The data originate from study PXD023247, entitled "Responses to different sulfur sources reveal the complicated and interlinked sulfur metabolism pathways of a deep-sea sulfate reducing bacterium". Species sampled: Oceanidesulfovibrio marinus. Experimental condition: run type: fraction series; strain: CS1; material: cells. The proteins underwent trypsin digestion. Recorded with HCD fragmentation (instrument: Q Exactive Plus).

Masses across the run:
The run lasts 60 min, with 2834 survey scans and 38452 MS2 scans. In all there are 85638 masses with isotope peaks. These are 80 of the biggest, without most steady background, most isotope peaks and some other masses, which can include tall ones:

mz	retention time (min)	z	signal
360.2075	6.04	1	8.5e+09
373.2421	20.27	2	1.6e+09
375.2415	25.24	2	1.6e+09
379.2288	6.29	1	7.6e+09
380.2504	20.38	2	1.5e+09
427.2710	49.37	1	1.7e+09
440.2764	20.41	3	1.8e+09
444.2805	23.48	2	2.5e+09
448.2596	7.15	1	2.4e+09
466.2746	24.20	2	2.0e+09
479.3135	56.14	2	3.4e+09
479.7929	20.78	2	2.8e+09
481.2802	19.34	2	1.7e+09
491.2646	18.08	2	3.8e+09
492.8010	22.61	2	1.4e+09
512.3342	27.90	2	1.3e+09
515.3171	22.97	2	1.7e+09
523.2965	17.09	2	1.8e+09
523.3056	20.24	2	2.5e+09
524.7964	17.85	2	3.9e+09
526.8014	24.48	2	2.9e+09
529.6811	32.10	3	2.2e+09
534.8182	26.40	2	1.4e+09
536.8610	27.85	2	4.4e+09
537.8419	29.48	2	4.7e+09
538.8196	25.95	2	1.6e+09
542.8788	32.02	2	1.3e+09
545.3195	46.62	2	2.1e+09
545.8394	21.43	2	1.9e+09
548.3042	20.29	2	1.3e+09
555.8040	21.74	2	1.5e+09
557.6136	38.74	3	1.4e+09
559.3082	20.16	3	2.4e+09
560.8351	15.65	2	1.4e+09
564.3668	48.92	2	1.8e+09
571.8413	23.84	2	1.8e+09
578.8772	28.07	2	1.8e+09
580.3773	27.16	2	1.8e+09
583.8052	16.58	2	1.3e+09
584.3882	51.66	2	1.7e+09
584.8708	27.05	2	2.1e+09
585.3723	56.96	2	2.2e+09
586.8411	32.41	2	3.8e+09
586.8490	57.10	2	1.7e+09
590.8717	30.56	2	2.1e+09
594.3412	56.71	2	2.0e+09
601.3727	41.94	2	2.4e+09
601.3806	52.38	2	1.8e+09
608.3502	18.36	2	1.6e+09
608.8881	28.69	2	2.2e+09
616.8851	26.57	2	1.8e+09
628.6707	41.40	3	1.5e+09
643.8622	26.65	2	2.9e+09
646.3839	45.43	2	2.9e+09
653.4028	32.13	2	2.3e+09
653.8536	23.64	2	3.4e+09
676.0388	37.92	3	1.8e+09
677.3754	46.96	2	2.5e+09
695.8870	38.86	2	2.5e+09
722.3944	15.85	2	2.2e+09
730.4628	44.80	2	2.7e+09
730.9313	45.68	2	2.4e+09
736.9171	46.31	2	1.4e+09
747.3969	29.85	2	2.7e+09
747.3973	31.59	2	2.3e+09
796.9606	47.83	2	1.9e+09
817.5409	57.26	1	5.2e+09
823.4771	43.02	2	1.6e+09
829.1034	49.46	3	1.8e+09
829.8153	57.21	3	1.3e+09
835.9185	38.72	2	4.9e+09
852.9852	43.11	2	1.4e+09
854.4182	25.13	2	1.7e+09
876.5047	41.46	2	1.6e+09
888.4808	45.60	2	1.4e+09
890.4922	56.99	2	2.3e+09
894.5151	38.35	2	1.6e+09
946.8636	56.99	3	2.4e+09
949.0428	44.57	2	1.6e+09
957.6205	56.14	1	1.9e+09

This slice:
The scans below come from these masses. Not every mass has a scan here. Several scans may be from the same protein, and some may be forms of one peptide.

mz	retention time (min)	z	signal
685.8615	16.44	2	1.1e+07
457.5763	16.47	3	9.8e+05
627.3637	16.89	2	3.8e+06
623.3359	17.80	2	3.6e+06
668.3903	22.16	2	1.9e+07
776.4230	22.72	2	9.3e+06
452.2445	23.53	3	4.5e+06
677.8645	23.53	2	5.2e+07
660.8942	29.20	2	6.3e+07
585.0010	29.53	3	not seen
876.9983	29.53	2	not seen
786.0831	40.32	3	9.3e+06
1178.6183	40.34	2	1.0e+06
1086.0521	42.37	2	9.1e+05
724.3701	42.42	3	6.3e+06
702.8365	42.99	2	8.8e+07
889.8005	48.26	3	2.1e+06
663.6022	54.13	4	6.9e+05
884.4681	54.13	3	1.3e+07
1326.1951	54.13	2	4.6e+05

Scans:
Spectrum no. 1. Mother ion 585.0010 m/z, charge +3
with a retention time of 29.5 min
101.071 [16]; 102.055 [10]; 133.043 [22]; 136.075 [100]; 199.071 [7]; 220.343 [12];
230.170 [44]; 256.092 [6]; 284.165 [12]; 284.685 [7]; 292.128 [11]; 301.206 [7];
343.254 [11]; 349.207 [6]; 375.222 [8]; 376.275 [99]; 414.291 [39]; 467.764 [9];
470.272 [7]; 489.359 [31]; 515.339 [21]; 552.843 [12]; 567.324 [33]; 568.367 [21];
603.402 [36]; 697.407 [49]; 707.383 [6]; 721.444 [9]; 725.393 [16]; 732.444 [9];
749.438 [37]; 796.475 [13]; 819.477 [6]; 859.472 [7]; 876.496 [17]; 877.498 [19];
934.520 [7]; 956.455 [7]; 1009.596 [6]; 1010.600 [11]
Fragment ions:
* 101.071 = immonium Q
* 102.055 = immonium E
* 136.075 = immonium Y
* 230.170 = tag ion
* 292.128 = int YQ
* 343.254 = b_1
* 376.275 = y_1
* 414.291 = b_2
* 489.359 = y_2
* 515.339 = b_3
* 568.367 = b_4-H2O
* 603.402 = y_3
* 721.444 = a_5
* 732.444 = y_4
* 749.438 = b_5
* 819.477 = y_5
* 876.496 = y_6
* 877.498 = b_6
* 934.520 = b_7
Candidate: (+229.16)-IATAYQGSENIK(+229.16) (secure, 99%)
Protein: HAMP domain-containing protein (E8L03_16170, A0ABX6NJH4)

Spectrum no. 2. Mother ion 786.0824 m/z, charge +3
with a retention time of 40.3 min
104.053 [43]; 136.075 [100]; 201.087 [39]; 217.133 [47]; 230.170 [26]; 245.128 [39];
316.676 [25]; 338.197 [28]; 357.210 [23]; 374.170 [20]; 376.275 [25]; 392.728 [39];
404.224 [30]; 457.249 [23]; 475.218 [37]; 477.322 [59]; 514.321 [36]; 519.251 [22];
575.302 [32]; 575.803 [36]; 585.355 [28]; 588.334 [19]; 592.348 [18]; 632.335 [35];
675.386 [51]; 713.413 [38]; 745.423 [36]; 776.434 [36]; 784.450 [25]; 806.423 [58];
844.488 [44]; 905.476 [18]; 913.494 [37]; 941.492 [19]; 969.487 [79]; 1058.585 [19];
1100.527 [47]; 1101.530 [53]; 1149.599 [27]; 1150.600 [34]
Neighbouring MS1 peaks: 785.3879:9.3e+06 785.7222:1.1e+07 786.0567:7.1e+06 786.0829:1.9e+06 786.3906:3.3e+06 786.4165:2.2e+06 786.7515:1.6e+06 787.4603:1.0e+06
Fragment ions:
* 230.170 = tag ion
* 316.676 = y_6 2+
* 404.224 = y_4
* 514.321 = b_3
* 519.251 = y_5
* 585.355 = b_4
* 632.335 = y_6
* 713.413 = b_5
* 745.423 = y_7
* 784.450 = b_6
* 844.488 = y_8
* 913.494 = b_7
* 1058.585 = y_10
Candidate: (+229.16)-NAVAQAEAEGQDVVILDTAGR (secure, 99%)
Protein: Signal recognition particle protein (ffh, A0A6P1ZKA0)

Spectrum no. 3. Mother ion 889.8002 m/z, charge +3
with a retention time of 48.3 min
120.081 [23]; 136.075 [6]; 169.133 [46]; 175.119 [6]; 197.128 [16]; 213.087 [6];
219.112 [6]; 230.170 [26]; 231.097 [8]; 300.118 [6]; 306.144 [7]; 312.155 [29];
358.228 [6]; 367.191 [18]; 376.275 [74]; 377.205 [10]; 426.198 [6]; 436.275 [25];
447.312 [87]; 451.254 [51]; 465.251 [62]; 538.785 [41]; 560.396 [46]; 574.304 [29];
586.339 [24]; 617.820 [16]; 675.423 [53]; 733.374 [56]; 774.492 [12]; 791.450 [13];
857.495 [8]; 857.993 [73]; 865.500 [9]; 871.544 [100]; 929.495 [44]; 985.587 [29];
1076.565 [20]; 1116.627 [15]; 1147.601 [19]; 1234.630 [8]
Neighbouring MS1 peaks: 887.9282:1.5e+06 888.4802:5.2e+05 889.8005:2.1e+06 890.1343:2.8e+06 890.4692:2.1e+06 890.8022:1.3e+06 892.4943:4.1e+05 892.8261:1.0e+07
Fragment ions:
* 120.081 = immonium F
* 169.133 = int PV-CO
* 197.128 = int PV
* 213.087 = int TE-H2O
* 219.112 = int FA
* 230.170 = tag ion
* 231.097 = int TE
* 306.144 = int FAS
* 312.155 = int PVD
* 358.228 = b_1
* 376.275 = y_1
* 426.198 = int NPVD
* 436.275 = y_6 2+
* 447.312 = y_2
* 560.396 = y_3
* 586.339 = b_3
* 675.423 = y_4
* 733.374 = b_4
* 774.492 = y_5
* 865.500 = b_6-CH4SO
* 871.544 = y_6
* 929.495 = b_6
* 985.587 = y_7
* 1076.565 = b_7
* 1116.627 = y_8
* 1147.601 = b_8
* 1234.630 = b_9
Candidate: (+229.16)-QLDM(+15.99)PVFASSTEMNPVDIAK(+229.16) (secure, 99%)
Protein: Signal recognition particle protein (ffh, A0A6P1ZKA0)

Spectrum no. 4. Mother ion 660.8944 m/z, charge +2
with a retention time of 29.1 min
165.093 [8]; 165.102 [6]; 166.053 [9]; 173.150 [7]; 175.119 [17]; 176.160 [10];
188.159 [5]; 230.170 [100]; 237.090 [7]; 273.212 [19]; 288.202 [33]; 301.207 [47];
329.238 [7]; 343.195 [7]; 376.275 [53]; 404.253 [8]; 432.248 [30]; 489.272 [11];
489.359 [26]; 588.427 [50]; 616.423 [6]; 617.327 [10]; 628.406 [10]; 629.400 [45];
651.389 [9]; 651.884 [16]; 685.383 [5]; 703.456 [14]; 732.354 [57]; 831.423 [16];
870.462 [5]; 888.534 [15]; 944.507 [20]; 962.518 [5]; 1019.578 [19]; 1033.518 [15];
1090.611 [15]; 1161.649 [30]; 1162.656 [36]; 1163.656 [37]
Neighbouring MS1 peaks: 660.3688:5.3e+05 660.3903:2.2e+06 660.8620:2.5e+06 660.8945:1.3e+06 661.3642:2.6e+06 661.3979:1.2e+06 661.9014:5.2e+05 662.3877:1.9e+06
Fragment ions:
* 230.170 = tag ion
* 273.212 = a_1
* 301.207 = b_1
* 376.275 = y_1
* 404.253 = a_2
* 432.248 = b_2
* 489.272 = b_3
* 489.359 = y_2
* 588.427 = y_3
* 617.327 = b_4
* 651.389 = precursor-H2O 2+
* 651.884 = precursor-NH3 2+
* 703.456 = y_4
* 732.354 = b_5
* 831.423 = b_6
* 888.534 = y_6
* 944.507 = b_7
* 1019.578 = y_7
Candidate: (+229.16)-AMGQDVLK(+229.16) with an M+1 precursor (secure, 99%)
Protein: Signal recognition particle protein (ffh, A0A6P1ZKA0)

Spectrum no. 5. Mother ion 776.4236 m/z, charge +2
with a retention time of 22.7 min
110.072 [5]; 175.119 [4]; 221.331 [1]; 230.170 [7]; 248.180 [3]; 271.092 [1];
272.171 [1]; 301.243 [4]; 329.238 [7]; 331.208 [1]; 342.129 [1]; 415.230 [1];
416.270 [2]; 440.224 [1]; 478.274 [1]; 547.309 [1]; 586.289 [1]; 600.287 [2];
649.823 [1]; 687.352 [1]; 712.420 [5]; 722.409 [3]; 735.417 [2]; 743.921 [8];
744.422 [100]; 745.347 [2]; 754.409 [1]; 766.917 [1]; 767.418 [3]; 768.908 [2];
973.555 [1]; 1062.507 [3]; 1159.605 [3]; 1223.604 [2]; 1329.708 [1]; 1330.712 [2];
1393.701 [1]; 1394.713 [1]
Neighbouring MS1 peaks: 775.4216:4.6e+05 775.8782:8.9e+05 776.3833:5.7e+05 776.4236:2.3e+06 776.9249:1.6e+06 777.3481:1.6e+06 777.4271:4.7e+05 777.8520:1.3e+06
Fragment ions:
* 175.119 = y_1
* 230.170 = tag ion
* 301.243 = a_1
* 329.238 = b_1
* 331.208 = y_3
* 415.230 = y_4-NH3
* 416.270 = b_2
* 744.422 = precursor-CH4SO 2+
* 767.418 = precursor-H2O 2+
* 973.555 = b_8
* 1159.605 = y_12-CH4SO
* 1223.604 = y_12
Candidate: (+229.16)-VSGTLNTAM(+15.99)TVGR (probable, 90%)
Protein: HAMP domain-containing protein (E8L03_16170, A0ABX6NJH4)

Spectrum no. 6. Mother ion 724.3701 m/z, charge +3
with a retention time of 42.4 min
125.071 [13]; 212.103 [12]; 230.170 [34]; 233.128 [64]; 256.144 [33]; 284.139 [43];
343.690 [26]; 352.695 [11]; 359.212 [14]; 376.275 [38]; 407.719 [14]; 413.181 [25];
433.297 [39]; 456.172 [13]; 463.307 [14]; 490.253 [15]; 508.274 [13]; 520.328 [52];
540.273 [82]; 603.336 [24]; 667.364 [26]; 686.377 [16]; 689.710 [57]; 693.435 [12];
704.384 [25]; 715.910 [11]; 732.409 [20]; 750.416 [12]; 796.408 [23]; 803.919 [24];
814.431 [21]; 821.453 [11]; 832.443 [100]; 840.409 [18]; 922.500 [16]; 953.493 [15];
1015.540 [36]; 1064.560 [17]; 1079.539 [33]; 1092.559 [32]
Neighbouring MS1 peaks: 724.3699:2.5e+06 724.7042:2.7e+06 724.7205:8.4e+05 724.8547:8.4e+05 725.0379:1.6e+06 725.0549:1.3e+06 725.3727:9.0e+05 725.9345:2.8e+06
Fragment ions:
* 230.170 = tag ion
* 256.144 = int PW-CO
* 284.139 = int PW
* 359.212 = b_1
* 376.275 = y_1
* 413.181 = int PWE
* 463.307 = y_2
* 490.253 = b_2
* 508.274 = y_7-CH4SO 2+
* 520.328 = y_3
* 540.273 = y_7 2+
* 603.336 = b_3
* 667.364 = y_4
* 686.377 = b_4-H2O
* 704.384 = b_4
* 732.409 = y_5-CH4SO
* 796.408 = y_5
* 814.431 = b_5-H2O
* 832.443 = b_5
* 1015.540 = y_7-CH4SO
* 1064.560 = a_7
* 1079.539 = y_7
* 1092.559 = b_7
Candidate: (+229.16)-EMLTQPYPWEM(+15.99)GSK(+229.16) (secure, 99%)
Protein: HAMP domain-containing protein (E8L03_16170, A0ABX6NJH4)

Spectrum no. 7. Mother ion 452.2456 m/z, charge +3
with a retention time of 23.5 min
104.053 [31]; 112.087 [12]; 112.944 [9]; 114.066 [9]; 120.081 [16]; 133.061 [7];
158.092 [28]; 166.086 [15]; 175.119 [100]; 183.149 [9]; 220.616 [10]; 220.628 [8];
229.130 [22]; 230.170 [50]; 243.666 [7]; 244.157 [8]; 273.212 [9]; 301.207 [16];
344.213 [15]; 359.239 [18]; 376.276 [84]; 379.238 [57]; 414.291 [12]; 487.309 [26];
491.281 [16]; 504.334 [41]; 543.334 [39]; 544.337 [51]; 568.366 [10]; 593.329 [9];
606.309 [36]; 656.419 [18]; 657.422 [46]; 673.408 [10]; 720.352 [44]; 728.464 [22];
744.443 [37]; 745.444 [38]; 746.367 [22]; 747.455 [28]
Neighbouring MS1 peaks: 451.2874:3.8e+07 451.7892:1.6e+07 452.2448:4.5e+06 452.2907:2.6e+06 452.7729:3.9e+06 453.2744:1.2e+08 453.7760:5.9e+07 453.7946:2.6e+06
Fragment ions:
* 104.053 = immonium M
* 120.081 = immonium F
* 230.170 = tag ion
* 244.157 = y_2-NH3 2+
* 344.213 = b_1
* 376.276 = y_1
* 487.309 = y_2-NH3
* 491.281 = b_2
* 504.334 = y_2
* 606.309 = b_3
* 720.352 = b_4
Candidate: (+229.16)-NFDNMQK(+229.16) (secure, 99%)
Protein: Signal recognition particle protein (ffh, A0A6P1ZKA0)

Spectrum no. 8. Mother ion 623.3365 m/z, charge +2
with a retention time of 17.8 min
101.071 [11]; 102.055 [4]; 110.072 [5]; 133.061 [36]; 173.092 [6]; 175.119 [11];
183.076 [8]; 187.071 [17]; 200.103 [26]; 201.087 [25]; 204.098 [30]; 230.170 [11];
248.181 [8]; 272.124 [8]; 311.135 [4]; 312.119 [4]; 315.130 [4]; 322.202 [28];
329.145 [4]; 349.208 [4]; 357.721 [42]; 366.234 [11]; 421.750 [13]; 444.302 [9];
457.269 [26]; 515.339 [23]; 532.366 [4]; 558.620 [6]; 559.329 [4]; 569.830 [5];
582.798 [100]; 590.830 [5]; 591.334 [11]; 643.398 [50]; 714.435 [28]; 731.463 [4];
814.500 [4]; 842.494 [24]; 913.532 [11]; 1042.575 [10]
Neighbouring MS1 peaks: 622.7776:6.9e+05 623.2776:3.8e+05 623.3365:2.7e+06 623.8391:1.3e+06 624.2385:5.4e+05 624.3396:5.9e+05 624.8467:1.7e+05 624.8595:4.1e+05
Fragment ions:
* 101.071 = immonium Q
* 102.055 = immonium E
* 133.061 = y_1
* 187.071 = y_2-NH3
* 204.098 = y_2
* 230.170 = tag ion
* 272.124 = int AEA
* 311.135 = int QAE-H2O
* 315.130 = y_3-H2O
* 329.145 = int QAE
* 444.302 = b_2
* 515.339 = b_3
* 643.398 = b_4
* 714.435 = b_5
* 814.500 = a_6
* 842.494 = b_6
* 913.532 = b_7
* 1042.575 = b_8
Candidate: (+229.16)-TLAQAQAEAN (secure, 99%)
Protein: HAMP domain-containing protein (E8L03_16170, A0ABX6NJH4)

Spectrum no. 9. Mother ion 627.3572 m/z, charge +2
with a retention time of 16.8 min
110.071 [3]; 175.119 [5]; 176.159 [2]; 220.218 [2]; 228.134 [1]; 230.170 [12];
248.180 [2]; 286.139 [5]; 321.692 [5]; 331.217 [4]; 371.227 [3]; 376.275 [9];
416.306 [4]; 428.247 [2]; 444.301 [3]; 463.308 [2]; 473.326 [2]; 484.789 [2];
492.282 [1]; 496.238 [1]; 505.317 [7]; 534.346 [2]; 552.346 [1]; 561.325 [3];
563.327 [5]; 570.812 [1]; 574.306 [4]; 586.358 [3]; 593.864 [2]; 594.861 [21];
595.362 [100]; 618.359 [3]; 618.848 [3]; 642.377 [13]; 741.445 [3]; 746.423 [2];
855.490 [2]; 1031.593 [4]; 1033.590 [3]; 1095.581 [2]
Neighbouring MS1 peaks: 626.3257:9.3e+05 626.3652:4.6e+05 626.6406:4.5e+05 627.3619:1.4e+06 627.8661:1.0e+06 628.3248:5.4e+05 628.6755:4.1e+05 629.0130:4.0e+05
Fragment ions:
* 110.071 = immonium H
* 230.170 = tag ion
* 286.139 = b_3
* 371.227 = y_4 2+
* 376.275 = y_1
* 428.247 = y_5 2+
* 484.789 = y_6 2+
* 496.238 = b_5-NH3
* 505.317 = y_2
* 570.812 = y_8 2+
* 618.848 = precursor-NH3 2+
* 642.377 = y_3
* 741.445 = y_4
* 855.490 = y_5
Candidate: LGDLNVHEK(+229.16) (secure, 99%)
Protein: Signal recognition particle protein (ffh, A0A6P1ZKA0)

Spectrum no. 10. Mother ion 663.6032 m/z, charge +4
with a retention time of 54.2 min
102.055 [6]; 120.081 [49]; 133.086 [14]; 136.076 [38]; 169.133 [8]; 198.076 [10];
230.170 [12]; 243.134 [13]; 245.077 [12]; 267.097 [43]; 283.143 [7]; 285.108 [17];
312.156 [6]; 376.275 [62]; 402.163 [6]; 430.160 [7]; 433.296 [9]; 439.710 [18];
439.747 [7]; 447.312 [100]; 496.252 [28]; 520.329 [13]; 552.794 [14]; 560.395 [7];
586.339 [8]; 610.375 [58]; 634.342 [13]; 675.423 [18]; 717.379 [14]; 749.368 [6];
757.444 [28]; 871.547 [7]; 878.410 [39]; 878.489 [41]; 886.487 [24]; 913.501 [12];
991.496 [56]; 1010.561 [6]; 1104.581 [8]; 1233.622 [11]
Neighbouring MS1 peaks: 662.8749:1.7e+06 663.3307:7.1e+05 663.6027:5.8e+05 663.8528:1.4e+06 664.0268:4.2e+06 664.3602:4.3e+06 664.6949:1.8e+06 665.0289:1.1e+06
Against scan 3, this peptide measures about 16.00 Da lighter. Recurring here: that scan's b_3, y_1, y_2, y_3, y_4 and y_6. Shifted by that mass: that scan's b_4 to 717.379, b_6 to 913.501.
Fragment ions:
* 102.055 = immonium E
* 120.081 = immonium F
* 230.170 = tag ion
* 312.156 = int PVD
* 376.275 = y_1
* 447.312 = y_2
* 560.395 = y_3
* 586.339 = b_3
* 675.423 = y_4
* 717.379 = b_4
* 871.547 = y_6
* 913.501 = b_6
Candidate: (+229.16)-QLDMPVFASSTEMNPVDIAK(+229.16) (probable, 90%)
Protein: Signal recognition particle protein (ffh, A0A6P1ZKA0)
Probable co-eluting peptide: (+229.16)-TM(+15.99)GVDELIEFYAK(+229.16), charge 3, m/z 664.03; its peaks: y_3 610.375, b_4 634.342, b_5 749.368, y_4 757.444, b_6 878.410, y_5 886.487, b_7 991.496, b_8 1104.581, b_9 1233.622

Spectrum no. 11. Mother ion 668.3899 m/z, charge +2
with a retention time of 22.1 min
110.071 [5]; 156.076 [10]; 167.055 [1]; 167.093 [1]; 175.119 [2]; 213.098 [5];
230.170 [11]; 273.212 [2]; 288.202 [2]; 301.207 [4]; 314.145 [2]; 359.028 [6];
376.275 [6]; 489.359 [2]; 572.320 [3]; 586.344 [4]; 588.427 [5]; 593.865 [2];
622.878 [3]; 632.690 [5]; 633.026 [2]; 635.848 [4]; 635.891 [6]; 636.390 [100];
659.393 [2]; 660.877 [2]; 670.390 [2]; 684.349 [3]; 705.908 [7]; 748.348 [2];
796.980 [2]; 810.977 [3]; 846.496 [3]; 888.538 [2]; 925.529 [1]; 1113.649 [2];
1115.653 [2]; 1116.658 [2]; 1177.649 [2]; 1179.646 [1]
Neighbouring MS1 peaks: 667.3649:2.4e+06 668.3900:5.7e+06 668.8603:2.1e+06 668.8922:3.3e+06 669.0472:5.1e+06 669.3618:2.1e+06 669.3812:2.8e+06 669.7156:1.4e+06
Fragment ions:
* 230.170 = tag ion
* 273.212 = a_1
* 301.207 = b_1
* 376.275 = y_1
* 489.359 = y_2
* 588.427 = y_3
* 636.390 = precursor-CH4SO 2+
* 684.349 = b_5-CH4SO
* 748.348 = b_5
* 888.538 = y_6
Candidate: (+229.16)-AM(+15.99)GQDVLK(+229.16) (probable, 90%)
Protein: Signal recognition particle protein (ffh, A0A6P1ZKA0)

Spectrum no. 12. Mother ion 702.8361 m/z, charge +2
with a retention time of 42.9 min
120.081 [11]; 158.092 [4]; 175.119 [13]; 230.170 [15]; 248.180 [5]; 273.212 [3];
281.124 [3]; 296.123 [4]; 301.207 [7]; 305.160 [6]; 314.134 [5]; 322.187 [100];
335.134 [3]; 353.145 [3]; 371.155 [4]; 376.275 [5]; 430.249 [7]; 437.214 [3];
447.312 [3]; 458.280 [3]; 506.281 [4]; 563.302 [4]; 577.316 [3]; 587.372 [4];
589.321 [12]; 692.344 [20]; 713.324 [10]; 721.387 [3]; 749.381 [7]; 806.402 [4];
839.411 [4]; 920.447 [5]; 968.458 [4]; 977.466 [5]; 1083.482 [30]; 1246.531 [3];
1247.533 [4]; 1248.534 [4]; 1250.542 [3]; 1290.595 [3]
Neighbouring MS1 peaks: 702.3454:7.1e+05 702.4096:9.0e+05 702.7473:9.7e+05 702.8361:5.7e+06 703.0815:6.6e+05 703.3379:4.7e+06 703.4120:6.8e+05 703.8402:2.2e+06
Fragment ions:
* 120.081 = immonium F
* 158.092 = y_1-NH3
* 175.119 = y_1
* 230.170 = tag ion
* 273.212 = a_1
* 301.207 = b_1
* 305.160 = y_2-NH3
* 322.187 = y_2
* 430.249 = b_2
* 437.214 = y_3
* 577.316 = b_3
* 692.344 = b_4
* 713.324 = y_5
* 839.411 = b_5
* 968.458 = b_6
* 1083.482 = b_7
Candidate: (+229.16)-AEFDFEDFR (secure, 99%)
Protein: Signal recognition particle protein (ffh, A0A6P1ZKA0)

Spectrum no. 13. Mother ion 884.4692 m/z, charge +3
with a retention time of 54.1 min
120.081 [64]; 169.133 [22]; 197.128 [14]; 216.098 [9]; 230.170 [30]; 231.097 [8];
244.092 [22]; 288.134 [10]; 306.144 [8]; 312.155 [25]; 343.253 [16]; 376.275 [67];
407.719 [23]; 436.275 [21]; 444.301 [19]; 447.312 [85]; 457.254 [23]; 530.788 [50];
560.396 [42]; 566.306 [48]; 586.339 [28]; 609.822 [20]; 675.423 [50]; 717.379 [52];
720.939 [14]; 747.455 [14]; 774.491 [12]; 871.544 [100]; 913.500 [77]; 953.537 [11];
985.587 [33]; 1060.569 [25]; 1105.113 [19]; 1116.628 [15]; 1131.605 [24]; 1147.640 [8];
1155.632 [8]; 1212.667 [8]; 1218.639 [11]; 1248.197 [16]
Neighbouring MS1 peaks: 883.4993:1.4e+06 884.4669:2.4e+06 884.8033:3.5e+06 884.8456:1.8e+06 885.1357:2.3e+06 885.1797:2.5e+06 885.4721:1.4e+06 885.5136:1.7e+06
The same neutral mass as scan 10, at another charge and at about the same time. The peaks in common include scan 10's b_3, b_4, b_6, y_1, y_2, y_3, y_4 and y_6.
Fragment ions:
* 120.081 = immonium F
* 169.133 = int PV-CO
* 197.128 = int PV
* 230.170 = tag ion
* 231.097 = int TE
* 288.134 = int FAS-H2O
* 306.144 = int FAS
* 312.155 = int PVD
* 376.275 = y_1
* 436.275 = y_6 2+
* 447.312 = y_2
* 560.396 = y_3
* 586.339 = b_3
* 675.423 = y_4
* 717.379 = b_4
* 774.491 = y_5
* 871.544 = y_6
* 913.500 = b_6
* 985.587 = y_7
* 1060.569 = b_7
* 1116.628 = y_8
* 1131.605 = b_8
* 1218.639 = b_9
Candidate: (+229.16)-QLDMPVFASSTEMNPVDIAK(+229.16) (probable, 95%)
Protein: Signal recognition particle protein (ffh, A0A6P1ZKA0)

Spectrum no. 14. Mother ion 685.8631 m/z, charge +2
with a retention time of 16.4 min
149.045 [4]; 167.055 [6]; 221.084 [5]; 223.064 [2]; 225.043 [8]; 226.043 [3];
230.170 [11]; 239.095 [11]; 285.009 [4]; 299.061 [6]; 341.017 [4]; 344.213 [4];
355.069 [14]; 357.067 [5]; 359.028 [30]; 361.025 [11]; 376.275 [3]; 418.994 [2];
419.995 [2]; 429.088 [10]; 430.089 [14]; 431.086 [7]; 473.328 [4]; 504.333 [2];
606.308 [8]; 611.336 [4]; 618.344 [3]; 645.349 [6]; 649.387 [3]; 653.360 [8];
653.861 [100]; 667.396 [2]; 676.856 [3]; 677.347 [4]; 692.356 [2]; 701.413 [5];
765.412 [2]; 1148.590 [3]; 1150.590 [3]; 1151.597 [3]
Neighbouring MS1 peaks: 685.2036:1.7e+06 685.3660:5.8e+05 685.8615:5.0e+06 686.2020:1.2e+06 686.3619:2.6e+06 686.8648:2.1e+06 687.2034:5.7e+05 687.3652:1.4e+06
Against scan 7, this peptide measures about 16.00 Da heavier. Shared peaks include that scan's b_1, b_3, y_1 and y_2.
Fragment ions:
* 230.170 = tag ion
* 344.213 = b_1
* 376.275 = y_1
* 504.333 = y_2
* 606.308 = b_3
* 653.861 = precursor-CH4SO 2+
* 676.856 = precursor-H2O 2+
* 677.347 = precursor-NH3 2+
* 701.413 = y_4-CH4SO
* 765.412 = y_4
Candidate: (+229.16)-NFDNM(+15.99)QK(+229.16) (probable, 90%)
Protein: Signal recognition particle protein (ffh, A0A6P1ZKA0)

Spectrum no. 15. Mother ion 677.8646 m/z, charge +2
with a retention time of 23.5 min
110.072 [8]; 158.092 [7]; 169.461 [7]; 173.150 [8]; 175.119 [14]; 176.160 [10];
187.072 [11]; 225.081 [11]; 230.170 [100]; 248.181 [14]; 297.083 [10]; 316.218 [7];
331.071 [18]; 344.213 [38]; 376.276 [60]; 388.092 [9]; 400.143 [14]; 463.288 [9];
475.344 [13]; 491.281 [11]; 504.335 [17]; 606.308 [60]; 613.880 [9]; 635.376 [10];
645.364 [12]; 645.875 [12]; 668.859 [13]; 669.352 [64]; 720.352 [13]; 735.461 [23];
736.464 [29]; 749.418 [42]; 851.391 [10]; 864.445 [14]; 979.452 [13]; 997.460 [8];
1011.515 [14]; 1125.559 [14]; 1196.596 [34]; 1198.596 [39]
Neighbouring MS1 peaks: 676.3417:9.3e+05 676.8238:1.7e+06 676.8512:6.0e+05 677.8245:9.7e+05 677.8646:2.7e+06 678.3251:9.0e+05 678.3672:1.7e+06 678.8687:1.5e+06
The same neutral mass as scan 7, at another charge and at about the same time. The peaks in common include scan 7's b_1, b_2, b_3, b_4, y_1 and y_2.
Fragment ions:
* 230.170 = tag ion
* 316.218 = a_1
* 344.213 = b_1
* 376.276 = y_1
* 463.288 = a_2
* 491.281 = b_2
* 504.335 = y_2
* 606.308 = b_3
* 635.376 = y_3
* 668.859 = precursor-H2O 2+
* 669.352 = precursor-NH3 2+
* 720.352 = b_4
* 749.418 = y_4
* 851.391 = b_5
* 864.445 = y_5
* 979.452 = b_6
* 1011.515 = y_6
Candidate: (+229.16)-NFDNMQK(+229.16) (secure, 99%)
Protein: Signal recognition particle protein (ffh, A0A6P1ZKA0)

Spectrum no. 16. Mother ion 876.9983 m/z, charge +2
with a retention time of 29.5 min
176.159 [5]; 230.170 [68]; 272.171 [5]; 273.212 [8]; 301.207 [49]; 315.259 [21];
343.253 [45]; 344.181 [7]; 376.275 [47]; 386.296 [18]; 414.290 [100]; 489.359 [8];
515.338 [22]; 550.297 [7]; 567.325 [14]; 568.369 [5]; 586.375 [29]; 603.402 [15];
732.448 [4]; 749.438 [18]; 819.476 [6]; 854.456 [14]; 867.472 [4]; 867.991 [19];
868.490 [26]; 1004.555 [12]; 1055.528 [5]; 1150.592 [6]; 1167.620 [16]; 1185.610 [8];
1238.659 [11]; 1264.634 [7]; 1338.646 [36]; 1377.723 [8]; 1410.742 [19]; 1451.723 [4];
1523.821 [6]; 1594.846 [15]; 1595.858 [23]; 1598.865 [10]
The same neutral mass as scan 1, at another charge and at about the same time. Shared peaks include that scan's b_2, b_3, b_5, y_1, y_2, y_3, y_4 and y_5.
Fragment ions:
* 230.170 = tag ion
* 315.259 = a_1
* 343.253 = b_1
* 376.275 = y_1
* 386.296 = a_2
* 414.290 = b_2
* 489.359 = y_2
* 515.338 = b_3
* 568.369 = b_4-H2O
* 586.375 = b_4
* 603.402 = y_3
* 732.448 = y_4
* 749.438 = b_5
* 819.476 = y_5
* 867.991 = precursor-H2O 2+
* 868.490 = precursor-NH3 2+
* 1004.555 = y_7
* 1150.592 = b_9
* 1167.620 = y_8
* 1238.659 = y_9
* 1264.634 = b_10
* 1377.723 = b_11
* 1410.742 = y_11
Candidate: (+229.16)-IATAYQGSENIK(+229.16) (secure, 99%)
Protein: HAMP domain-containing protein (E8L03_16170, A0ABX6NJH4)

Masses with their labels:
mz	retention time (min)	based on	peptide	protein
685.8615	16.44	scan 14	(+229.16)-NFDNM(+15.99)QK(+229.16)	ffh
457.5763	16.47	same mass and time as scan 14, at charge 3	(+229.16)-NFDNM(+15.99)QK(+229.16)	ffh
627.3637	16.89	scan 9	LGDLNVHEK(+229.16)	ffh
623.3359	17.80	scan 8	(+229.16)-TLAQAQAEAN	HAMP domain-containing protein (A0ABX6NJH4)
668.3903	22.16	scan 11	(+229.16)-AM(+15.99)GQDVLK(+229.16)	ffh
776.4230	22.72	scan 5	(+229.16)-VSGTLNTAM(+15.99)TVGR	HAMP domain-containing protein (A0ABX6NJH4)
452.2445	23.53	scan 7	(+229.16)-NFDNMQK(+229.16)	ffh
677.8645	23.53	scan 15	(+229.16)-NFDNMQK(+229.16)	ffh
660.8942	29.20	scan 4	(+229.16)-AMGQDVLK(+229.16) with an M+1 precursor	ffh
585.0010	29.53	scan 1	(+229.16)-IATAYQGSENIK(+229.16)	HAMP domain-containing protein (A0ABX6NJH4)
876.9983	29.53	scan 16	(+229.16)-IATAYQGSENIK(+229.16)	HAMP domain-containing protein (A0ABX6NJH4)
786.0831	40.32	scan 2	(+229.16)-NAVAQAEAEGQDVVILDTAGR	ffh
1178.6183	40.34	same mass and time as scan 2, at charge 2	(+229.16)-NAVAQAEAEGQDVVILDTAGR	ffh
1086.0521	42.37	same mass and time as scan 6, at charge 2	(+229.16)-EMLTQPYPWEM(+15.99)GSK(+229.16)	HAMP domain-containing protein (A0ABX6NJH4)
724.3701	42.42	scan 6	(+229.16)-EMLTQPYPWEM(+15.99)GSK(+229.16)	HAMP domain-containing protein (A0ABX6NJH4)
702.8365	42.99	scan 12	(+229.16)-AEFDFEDFR	ffh
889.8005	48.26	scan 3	(+229.16)-QLDM(+15.99)PVFASSTEMNPVDIAK(+229.16)	ffh
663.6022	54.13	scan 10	(+229.16)-QLDMPVFASSTEMNPVDIAK(+229.16)	ffh
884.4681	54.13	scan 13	(+229.16)-QLDMPVFASSTEMNPVDIAK(+229.16)	ffh
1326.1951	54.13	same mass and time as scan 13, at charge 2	(+229.16)-QLDMPVFASSTEMNPVDIAK(+229.16)	ffh

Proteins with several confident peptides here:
- Scans 1, 5, 6, 8 and 16: 4 peptides of HAMP domain-containing protein (E8L03_16170, A0ABX6NJH4). These scans cover residues 45-54, 58-70, 143-154 and 167-180 of its 715 residues.
- Scans 2, 3, 4, 7, 9, 10, 11, 12, 13, 14 and 15: 6 peptides of Signal recognition particle protein (ffh, A0A6P1ZKA0). These scans cover residues 59-66, 154-194, 326-334, 363-371 and 419-425 of its 506 residues.